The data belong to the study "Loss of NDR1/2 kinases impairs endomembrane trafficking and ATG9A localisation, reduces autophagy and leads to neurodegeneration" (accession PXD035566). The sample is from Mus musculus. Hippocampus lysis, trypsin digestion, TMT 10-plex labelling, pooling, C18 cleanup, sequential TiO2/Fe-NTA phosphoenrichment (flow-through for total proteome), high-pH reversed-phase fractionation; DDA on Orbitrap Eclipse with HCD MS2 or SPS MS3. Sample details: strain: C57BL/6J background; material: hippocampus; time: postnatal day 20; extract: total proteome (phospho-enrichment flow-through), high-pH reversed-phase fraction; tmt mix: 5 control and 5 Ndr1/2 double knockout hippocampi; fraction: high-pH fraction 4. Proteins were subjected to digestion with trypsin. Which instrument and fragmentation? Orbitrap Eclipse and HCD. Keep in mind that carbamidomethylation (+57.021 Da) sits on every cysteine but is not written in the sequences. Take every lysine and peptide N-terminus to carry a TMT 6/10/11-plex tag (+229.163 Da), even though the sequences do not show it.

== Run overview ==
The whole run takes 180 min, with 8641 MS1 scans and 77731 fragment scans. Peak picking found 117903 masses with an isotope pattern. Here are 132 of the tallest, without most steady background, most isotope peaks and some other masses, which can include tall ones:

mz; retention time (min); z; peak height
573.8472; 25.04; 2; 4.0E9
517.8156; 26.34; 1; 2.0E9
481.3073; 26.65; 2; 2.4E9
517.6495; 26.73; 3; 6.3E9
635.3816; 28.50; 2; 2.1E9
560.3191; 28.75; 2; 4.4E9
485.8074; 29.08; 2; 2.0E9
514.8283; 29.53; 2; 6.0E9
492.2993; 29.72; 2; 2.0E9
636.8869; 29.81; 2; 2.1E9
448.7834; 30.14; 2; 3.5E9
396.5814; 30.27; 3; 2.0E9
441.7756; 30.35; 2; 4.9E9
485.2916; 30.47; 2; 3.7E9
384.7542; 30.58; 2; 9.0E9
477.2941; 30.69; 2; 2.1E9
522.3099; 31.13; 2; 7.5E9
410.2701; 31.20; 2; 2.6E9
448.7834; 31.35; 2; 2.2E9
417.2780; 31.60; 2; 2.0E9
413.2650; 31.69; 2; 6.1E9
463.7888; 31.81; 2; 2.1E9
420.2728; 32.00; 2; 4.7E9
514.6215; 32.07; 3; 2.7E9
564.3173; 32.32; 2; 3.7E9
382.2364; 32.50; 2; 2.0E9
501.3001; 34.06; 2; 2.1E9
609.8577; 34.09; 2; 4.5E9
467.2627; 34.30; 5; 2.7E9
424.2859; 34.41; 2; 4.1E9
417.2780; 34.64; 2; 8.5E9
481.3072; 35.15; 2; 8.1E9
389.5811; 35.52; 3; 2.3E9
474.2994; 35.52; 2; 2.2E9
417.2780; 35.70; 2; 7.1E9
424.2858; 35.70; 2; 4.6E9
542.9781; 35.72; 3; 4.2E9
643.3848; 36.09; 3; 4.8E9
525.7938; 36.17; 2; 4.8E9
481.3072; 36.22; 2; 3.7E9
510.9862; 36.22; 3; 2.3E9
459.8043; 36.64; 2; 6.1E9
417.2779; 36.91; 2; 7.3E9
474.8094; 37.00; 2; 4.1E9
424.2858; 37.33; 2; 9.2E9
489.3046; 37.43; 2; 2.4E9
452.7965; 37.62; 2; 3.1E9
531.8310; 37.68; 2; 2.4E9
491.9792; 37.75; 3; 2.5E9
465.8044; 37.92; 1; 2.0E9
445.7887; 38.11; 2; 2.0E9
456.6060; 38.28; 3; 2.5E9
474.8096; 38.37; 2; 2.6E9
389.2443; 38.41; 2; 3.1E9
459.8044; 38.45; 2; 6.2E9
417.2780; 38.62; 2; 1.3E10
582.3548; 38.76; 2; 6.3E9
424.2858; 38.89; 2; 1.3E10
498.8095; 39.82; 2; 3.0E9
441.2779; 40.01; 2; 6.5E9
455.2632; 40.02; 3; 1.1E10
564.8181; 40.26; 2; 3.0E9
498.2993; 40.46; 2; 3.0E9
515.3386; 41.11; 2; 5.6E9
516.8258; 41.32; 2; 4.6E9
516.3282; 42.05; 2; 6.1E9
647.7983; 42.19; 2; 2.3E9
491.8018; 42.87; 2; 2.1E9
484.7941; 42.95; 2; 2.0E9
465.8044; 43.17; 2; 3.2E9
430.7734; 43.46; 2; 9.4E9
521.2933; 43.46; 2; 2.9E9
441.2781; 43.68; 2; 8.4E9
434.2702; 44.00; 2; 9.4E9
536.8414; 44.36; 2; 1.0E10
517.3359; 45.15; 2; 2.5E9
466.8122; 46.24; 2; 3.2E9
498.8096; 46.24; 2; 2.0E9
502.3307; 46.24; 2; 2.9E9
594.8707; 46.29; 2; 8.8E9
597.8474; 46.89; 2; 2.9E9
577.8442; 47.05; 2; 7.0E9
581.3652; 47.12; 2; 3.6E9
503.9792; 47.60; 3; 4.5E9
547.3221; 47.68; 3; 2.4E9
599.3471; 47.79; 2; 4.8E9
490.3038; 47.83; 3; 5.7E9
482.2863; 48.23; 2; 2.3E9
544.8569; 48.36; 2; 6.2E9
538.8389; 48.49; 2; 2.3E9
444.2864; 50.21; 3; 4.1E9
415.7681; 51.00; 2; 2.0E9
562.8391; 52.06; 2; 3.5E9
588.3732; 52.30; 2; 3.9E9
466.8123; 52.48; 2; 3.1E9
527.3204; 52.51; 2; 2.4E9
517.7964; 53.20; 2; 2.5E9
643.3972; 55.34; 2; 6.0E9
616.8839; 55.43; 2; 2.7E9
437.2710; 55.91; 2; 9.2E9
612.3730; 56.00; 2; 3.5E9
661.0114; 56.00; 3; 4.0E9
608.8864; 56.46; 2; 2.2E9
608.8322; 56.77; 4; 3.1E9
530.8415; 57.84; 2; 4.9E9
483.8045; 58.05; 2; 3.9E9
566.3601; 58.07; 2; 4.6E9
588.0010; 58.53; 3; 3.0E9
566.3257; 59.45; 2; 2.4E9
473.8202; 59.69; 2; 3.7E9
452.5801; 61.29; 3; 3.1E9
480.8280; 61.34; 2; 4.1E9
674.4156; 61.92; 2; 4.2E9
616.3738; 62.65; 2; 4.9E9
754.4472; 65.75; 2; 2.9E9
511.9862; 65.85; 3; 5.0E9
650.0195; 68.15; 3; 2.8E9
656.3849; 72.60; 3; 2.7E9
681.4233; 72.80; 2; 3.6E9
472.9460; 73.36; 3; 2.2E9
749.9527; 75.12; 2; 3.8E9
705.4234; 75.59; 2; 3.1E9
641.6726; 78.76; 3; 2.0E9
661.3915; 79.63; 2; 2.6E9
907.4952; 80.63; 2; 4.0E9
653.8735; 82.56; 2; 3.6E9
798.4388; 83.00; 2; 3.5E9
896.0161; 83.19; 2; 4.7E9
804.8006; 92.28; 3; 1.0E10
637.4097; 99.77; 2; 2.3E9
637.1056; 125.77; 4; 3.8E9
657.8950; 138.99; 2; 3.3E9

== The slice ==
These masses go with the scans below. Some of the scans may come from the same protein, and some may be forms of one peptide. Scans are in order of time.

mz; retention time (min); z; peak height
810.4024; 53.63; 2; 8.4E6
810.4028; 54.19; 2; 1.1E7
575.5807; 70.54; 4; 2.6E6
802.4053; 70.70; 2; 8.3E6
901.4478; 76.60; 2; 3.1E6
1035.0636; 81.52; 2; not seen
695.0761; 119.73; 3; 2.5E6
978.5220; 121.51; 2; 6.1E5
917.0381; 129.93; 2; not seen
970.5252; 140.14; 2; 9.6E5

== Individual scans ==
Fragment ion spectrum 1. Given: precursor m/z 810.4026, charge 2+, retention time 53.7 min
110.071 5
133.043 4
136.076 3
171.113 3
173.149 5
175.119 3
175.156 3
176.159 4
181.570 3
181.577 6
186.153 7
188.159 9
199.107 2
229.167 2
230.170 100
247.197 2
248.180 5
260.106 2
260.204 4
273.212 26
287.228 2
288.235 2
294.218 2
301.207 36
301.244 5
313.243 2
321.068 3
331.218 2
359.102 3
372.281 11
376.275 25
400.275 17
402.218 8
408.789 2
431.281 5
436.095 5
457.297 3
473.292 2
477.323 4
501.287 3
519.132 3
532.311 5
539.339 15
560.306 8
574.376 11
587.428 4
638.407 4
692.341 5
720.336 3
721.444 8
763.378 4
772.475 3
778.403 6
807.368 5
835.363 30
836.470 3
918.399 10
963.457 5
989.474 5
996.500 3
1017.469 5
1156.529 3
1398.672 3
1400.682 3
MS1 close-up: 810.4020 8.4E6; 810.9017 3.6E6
Ranked matches:
#1 AVCCDM(ox)VYK (confident, 99%)
Ions assigned:
  230.170 cleaved tag
  301.207 b1
  835.363 b5
  273.212 a1
  376.275 y1
  400.275 b2
  539.339 y2
  372.281 a2
  918.399 b6-CH4SO
  721.444 y4-CH4SO
  560.306 b3
  778.403 p-CH4SO++
  436.095 CCD internal
  692.341 a4
  807.368 a5
  1017.469 b7-CH4SO
  532.311 a3
  638.407 y3
  133.043 Imm-C(cam)
  836.470 y5-CH4SO
  136.076 Imm-Y
  1156.529 y7-CH4SO
  996.500 y6-CH4SO
  720.336 b4

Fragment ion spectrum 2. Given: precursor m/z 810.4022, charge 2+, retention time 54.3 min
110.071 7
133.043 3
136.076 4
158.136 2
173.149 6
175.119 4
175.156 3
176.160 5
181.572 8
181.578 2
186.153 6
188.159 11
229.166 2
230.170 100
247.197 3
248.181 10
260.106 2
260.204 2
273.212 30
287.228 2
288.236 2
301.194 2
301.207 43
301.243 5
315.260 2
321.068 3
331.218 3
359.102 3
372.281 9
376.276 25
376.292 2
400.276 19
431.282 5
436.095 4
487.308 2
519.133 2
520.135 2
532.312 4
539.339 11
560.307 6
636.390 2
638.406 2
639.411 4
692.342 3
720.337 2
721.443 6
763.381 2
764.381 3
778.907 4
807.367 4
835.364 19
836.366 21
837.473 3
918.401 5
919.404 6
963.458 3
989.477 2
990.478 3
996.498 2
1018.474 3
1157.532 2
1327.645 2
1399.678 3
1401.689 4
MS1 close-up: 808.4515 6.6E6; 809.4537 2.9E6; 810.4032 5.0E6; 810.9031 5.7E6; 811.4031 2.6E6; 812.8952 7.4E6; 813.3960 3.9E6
The same precursor as scan 1. The peaks in common include scan 1's b1, b2, b3, b4, b5, y1, y2 and y3.
Ranked matches:
#1 AVCCDM(ox)VYK (confident, 99%)
Ions assigned:
  230.170 cleaved tag
  301.207 b1
  273.212 a1
  376.276 y1
  835.364 b5
  400.276 b2
  539.339 y2
  372.281 a2
  560.307 b3
  721.443 y4-CH4SO
  918.401 b6-CH4SO
  436.095 CCD internal
  532.312 a3
  807.367 a5
  136.076 Imm-Y
  133.043 Imm-C(cam)
  692.342 a4
  996.498 y6-CH4SO
  638.406 y3
  720.337 b4

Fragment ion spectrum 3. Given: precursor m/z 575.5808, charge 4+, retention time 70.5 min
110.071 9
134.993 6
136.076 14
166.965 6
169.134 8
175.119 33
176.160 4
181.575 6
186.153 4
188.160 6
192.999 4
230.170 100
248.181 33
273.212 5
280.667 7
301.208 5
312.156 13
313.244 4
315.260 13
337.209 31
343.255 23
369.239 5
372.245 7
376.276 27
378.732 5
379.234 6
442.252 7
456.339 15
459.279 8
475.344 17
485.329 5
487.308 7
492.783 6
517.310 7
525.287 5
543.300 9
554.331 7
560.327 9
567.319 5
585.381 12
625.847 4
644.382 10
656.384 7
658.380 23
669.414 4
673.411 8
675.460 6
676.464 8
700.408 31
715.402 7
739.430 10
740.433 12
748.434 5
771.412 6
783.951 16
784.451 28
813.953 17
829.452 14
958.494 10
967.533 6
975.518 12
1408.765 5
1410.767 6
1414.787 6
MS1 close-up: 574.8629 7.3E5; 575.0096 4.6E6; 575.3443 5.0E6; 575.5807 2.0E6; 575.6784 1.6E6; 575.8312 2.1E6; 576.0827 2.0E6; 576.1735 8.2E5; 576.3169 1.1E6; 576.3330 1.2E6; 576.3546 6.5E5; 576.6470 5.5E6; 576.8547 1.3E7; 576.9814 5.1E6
Ranked matches:
#1 IIEDEEKPVDLTAGRR (confident, 99%)
Ions assigned:
  230.170 cleaved tag
  175.119 y1
  700.408 b4
  337.209 y6++
  343.255 b1
  658.380 b7++
  813.953 b10++
  456.339 b2
  829.452 b5
  312.156 PVD internal
  315.260 a1
  585.381 b3
  958.494 b6
  560.327 y5
  543.300 y5-NH3
  459.279 y4
  673.411 y6
  442.252 y4-NH3
  656.384 y6-NH3
  280.667 y5++
  967.533 y9-NH3
  771.412 y7-NH3
  492.783 y9++
  669.414 KPVD internal

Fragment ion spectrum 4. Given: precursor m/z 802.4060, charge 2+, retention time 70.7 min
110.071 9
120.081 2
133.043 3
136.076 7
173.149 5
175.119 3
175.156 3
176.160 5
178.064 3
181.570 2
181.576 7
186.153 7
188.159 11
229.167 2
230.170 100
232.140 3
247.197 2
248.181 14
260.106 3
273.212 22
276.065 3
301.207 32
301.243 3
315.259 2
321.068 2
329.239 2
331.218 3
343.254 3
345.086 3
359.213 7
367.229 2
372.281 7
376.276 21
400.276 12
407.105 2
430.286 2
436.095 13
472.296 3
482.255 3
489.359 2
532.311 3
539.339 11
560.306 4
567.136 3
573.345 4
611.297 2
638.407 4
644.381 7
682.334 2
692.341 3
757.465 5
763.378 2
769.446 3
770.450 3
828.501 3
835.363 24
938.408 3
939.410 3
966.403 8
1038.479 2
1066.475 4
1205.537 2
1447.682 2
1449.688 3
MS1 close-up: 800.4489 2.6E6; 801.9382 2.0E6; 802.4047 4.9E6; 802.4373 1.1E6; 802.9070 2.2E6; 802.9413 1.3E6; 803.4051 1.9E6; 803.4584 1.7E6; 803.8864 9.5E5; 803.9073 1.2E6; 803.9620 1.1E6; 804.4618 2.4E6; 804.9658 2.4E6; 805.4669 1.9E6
Relative to scan 2, the neutral mass is about 15.99 Da lighter. Recurring here: that scan's b1, b2, b3, b5, y1, y2 and y3.
Ranked matches:
#1 AVCCDMVYK (confident, 99%)
Ions assigned:
  230.170 cleaved tag
  301.207 b1
  835.363 b5
  273.212 a1
  376.276 y1
  436.095 CCD internal
  400.276 b2
  539.339 y2
  966.403 b6
  372.281 a2
  136.076 Imm-Y
  560.306 b3
  638.407 y3
  532.311 a3
  939.410 a6 isotope
  133.043 Imm-C(cam)
  938.408 a6
  769.446 y4
  567.136 CCDM internal
  407.105 CDM internal

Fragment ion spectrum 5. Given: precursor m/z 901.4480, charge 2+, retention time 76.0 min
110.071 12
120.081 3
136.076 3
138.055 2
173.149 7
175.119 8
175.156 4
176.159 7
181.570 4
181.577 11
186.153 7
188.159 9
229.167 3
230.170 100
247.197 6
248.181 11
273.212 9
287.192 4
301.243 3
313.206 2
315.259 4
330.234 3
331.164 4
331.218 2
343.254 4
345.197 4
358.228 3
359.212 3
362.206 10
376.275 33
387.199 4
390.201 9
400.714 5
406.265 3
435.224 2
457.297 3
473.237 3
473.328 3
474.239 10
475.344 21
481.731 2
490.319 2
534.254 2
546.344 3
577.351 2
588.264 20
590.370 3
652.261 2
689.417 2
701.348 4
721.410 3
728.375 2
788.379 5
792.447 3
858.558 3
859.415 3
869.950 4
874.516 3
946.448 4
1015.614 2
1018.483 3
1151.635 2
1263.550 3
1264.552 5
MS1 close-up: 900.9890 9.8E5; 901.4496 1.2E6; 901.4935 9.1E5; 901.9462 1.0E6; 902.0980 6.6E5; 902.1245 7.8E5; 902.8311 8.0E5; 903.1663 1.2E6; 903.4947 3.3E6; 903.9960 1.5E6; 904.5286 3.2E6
Ranked matches:
#1 CM(ox)DLSASAMDVK (confident, 99%)
Ions assigned:
  230.170 cleaved tag
  376.275 y1
  475.344 y2
  588.264 b3-CH4SO
  362.206 a1
  390.201 b1
  788.379 b5-CH4SO
  701.348 b4-CH4SO
  946.448 b7-CH4SO
  721.410 y4
  859.415 b6-CH4SO
  590.370 y3
  1263.550 b10-CH4SO
  792.447 y5
  473.237 b2-CH4SO
  652.261 b3

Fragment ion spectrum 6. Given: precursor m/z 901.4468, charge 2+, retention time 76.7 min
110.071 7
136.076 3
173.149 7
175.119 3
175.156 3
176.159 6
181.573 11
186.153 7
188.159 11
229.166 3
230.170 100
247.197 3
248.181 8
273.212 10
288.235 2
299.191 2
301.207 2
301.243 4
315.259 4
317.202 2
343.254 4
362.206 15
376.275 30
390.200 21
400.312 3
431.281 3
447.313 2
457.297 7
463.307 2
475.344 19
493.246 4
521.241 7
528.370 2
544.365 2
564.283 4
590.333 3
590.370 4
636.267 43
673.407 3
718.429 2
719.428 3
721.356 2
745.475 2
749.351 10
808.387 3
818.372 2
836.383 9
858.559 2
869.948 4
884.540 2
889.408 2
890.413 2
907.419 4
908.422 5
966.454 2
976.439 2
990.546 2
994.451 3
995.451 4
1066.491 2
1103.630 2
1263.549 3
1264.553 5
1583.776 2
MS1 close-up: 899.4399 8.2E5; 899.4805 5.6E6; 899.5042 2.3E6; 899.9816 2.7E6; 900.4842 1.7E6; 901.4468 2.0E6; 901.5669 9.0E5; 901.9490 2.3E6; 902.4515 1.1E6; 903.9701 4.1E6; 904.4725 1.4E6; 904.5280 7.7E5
The same precursor as scan 5. A modification may sit on another residue here, which would move the fragments between the two sites. Shared peaks include scan 5's b1, y1, y2 and y3.
Ranked matches:
#1 CMDLSASAM(ox)DVK (confident, 99%)
Ions assigned:
  230.170 cleaved tag
  636.267 b3
  376.275 y1
  390.200 b1
  475.344 y2
  362.206 a1
  749.351 b4
  836.383 b5
  521.241 b2
  908.422 b6 isotope
  907.419 b6
  995.451 b7 isotope
  493.246 a2
  590.370 y3
  673.407 y4-CH4SO
  808.387 a5
  994.451 b7
  1263.549 b10-CH4SO
  976.439 b7-H2O
  966.454 a7
  818.372 b5-H2O
  721.356 a4
  889.408 b6-H2O

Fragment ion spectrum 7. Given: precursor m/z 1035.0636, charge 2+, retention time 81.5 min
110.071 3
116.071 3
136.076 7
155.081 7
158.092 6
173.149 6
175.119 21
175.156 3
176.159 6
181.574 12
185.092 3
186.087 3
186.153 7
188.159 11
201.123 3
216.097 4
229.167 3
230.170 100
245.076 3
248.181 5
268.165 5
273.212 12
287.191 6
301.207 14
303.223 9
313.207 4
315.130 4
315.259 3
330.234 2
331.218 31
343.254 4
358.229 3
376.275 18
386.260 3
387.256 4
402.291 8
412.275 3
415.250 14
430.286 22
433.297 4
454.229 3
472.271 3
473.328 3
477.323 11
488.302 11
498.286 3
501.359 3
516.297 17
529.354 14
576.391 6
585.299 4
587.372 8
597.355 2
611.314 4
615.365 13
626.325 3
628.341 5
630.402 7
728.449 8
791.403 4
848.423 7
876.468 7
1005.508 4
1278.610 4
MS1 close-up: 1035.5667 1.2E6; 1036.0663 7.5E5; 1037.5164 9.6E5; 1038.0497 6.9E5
Ranked matches:
#1 TVVTMDESTSNVVTK (confident, 99%)
Ions assigned:
  230.170 cleaved tag
  331.218 b1
  430.286 b2
  376.275 y1
  529.354 b3
  477.323 y2
  303.223 a1
  402.291 a2
  876.468 b6
  630.402 b4
  576.391 y3
  1005.508 b7
  501.359 a3
  412.275 b2-H2O

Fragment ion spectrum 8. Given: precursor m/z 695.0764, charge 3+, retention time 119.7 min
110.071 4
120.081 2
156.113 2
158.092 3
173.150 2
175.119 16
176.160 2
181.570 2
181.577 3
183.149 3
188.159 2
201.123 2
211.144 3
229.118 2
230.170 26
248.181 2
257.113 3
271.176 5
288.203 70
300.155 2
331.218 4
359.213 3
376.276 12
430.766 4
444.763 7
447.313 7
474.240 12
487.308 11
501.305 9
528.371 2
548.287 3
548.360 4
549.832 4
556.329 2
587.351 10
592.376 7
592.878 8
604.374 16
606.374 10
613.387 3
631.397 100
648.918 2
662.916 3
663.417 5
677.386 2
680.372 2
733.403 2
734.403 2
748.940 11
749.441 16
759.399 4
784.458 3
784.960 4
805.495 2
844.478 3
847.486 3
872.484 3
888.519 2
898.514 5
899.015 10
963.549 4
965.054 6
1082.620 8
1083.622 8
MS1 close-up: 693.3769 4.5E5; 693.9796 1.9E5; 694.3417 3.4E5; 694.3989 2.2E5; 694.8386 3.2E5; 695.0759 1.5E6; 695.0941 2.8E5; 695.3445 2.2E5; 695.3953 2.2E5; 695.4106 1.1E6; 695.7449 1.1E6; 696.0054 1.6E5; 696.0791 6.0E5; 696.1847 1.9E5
Ranked matches:
#1 EN(deam)GKLPLIGDAIDLR (confident, 99%)
Ions assigned:
  288.203 y2
  230.170 cleaved tag
  175.119 y1
  749.441 b10++ isotope
  474.240 b2
  748.940 b10++
  587.351 y5
  606.374 b7++
  899.015 b13++ isotope
  501.305 b5++
  1083.622 y10 isotope
  1082.620 y10
  444.763 b4++
  271.176 y2-NH3
  898.514 b13++
  663.417 b8++ isotope
  784.960 b11++ isotope
  759.399 y7
  549.832 b6++
  331.218 a1
  662.916 b8++
  872.484 y8
  784.458 b11++
  359.213 b1
  158.092 y1-NH3
  888.519 b4
  805.495 y13++
  300.155 DAI internal
  528.371 GKL internal

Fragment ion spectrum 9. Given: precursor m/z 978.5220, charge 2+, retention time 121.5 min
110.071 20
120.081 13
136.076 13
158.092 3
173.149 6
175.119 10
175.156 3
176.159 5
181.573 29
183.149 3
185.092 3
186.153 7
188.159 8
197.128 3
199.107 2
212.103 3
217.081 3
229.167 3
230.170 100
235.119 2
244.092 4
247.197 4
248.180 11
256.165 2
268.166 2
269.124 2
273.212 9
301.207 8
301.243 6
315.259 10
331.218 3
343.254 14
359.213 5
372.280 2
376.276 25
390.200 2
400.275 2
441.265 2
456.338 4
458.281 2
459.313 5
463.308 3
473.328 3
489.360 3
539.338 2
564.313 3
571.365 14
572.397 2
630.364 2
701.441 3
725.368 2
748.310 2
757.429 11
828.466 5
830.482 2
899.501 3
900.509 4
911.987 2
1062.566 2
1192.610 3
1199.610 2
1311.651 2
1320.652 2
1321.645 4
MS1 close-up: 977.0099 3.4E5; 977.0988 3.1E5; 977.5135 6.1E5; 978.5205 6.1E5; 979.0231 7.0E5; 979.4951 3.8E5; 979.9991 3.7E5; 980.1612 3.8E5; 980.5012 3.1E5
Ranked matches:
#1 LLDADAAYEELM(ox)K (confident, 98%)
Ions assigned:
  230.170 cleaved tag
  376.276 y1
  571.365 b3
  343.254 b1
  136.076 Imm-Y
  757.429 b5
  315.259 a1
  828.466 b6
  459.313 y2-CH4SO
  456.338 b2
  899.501 b7
  701.441 y4-CH4SO
  572.397 y3-CH4SO
  830.482 y5-CH4SO
  1320.652 b10
  1199.610 y8
  1062.566 b8

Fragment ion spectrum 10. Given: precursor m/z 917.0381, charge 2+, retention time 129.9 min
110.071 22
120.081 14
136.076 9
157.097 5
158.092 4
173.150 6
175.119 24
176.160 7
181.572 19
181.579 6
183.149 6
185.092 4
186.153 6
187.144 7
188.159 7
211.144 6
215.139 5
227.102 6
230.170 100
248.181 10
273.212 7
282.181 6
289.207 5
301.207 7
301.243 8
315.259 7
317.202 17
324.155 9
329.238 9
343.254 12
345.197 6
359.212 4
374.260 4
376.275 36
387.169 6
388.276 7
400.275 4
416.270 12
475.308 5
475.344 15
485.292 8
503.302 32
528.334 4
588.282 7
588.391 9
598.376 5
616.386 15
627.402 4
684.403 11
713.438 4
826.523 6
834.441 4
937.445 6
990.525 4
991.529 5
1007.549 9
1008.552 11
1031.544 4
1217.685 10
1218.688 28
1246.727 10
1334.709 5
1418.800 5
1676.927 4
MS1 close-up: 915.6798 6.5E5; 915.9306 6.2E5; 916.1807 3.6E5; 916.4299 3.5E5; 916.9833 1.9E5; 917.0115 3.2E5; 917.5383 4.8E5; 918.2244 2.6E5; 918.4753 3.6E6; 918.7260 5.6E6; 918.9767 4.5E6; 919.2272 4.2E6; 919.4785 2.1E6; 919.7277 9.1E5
Ranked matches:
#1 SVSIPIPPEPLALDR (confident, 99%)
Ions assigned:
  230.170 cleaved tag
  503.302 b3
  175.119 y1
  317.202 b1
  616.386 b4
  416.270 b2
  1008.552 y9 isotope
  684.403 y6
  1246.727 b10
  1217.685 y11
  324.155 PPE internal
  1007.549 y9
  588.391 a4
  485.292 b3-H2O
  388.276 a2
  826.523 b6
  282.181 PLA internal
  991.529 y9-NH3 isotope
  289.207 a1
  598.376 b4-H2O
  475.308 a3
  990.525 y9-NH3
  158.092 y1-NH3
  713.438 b5

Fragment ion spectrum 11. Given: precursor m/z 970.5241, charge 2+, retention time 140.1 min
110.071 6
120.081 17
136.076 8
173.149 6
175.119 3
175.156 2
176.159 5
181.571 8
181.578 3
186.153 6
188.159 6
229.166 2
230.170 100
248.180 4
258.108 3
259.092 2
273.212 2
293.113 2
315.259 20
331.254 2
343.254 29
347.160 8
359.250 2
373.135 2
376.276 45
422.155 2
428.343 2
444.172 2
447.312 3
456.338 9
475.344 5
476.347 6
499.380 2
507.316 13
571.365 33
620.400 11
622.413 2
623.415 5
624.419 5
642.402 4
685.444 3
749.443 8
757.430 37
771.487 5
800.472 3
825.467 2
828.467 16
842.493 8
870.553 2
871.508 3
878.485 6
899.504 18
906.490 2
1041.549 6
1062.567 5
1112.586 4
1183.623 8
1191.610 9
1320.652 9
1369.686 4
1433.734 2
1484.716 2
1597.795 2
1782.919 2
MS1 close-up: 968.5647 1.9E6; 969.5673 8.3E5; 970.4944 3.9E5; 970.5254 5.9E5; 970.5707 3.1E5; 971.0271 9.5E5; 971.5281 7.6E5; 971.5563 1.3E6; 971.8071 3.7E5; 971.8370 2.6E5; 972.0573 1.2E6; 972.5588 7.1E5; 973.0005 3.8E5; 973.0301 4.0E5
Relative to scan 9, the neutral mass is about 16.00 Da lighter. The peaks in common include that scan's b2, b3, b5, b6, b7, b8, b10 and y1. Shifted by that mass: scan 9's y8 to 1183.623.
Ranked matches:
#1 LLDADAAYEELMK (confident, 99%)
Ions assigned:
  230.170 cleaved tag
  376.276 y1
  757.430 b5
  571.365 b3
  343.254 b1
  315.259 a1
  899.504 b7
  828.467 b6
  507.316 y2
  620.400 y3
  456.338 b2
  1320.652 b10
  1191.610 b9
  136.076 Imm-Y
  1183.623 y8
  749.443 y4
  1041.549 y6
  878.485 y5
  1062.567 b8
  642.402 b4
  1369.686 y10
  1112.586 y7
  871.508 a7
  800.472 a6
  258.108 ADA internal
  293.113 YE internal
  422.155 YEE internal
  259.092 EE internal
  428.343 a2
  1597.795 y12
  373.135 DADA internal
  1433.734 b11
  1484.716 y11
  359.250 y1-NH3

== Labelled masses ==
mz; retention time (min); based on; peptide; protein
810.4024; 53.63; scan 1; AVCCDM(ox)VYK; Pclo
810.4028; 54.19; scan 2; AVCCDM(ox)VYK; Pclo
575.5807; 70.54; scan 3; IIEDEEKPVDLTAGRR; Pclo
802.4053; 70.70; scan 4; AVCCDMVYK; Pclo
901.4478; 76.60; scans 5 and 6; CMDLSASAM(ox)DVK; Pclo
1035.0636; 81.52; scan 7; TVVTMDESTSNVVTK; Pclo
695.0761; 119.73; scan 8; EN(deam)GKLPLIGDAIDLR; Pclo
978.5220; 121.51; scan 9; LLDADAAYEELM(ox)K; Pclo
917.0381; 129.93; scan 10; SVSIPIPPEPLALDR; Pclo
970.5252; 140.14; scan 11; LLDADAAYEELMK; Pclo

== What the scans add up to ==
- Scans 1, 2, 3, 4, 5, 6, 7, 8, 9, 10 and 11: 7 peptides of Protein piccolo (Pclo, Q9QYX7). These scans cover residues 1993-2005, 2626-2640, 2645-2659, 2672-2683 and 2836-2875 of its 5068 residues.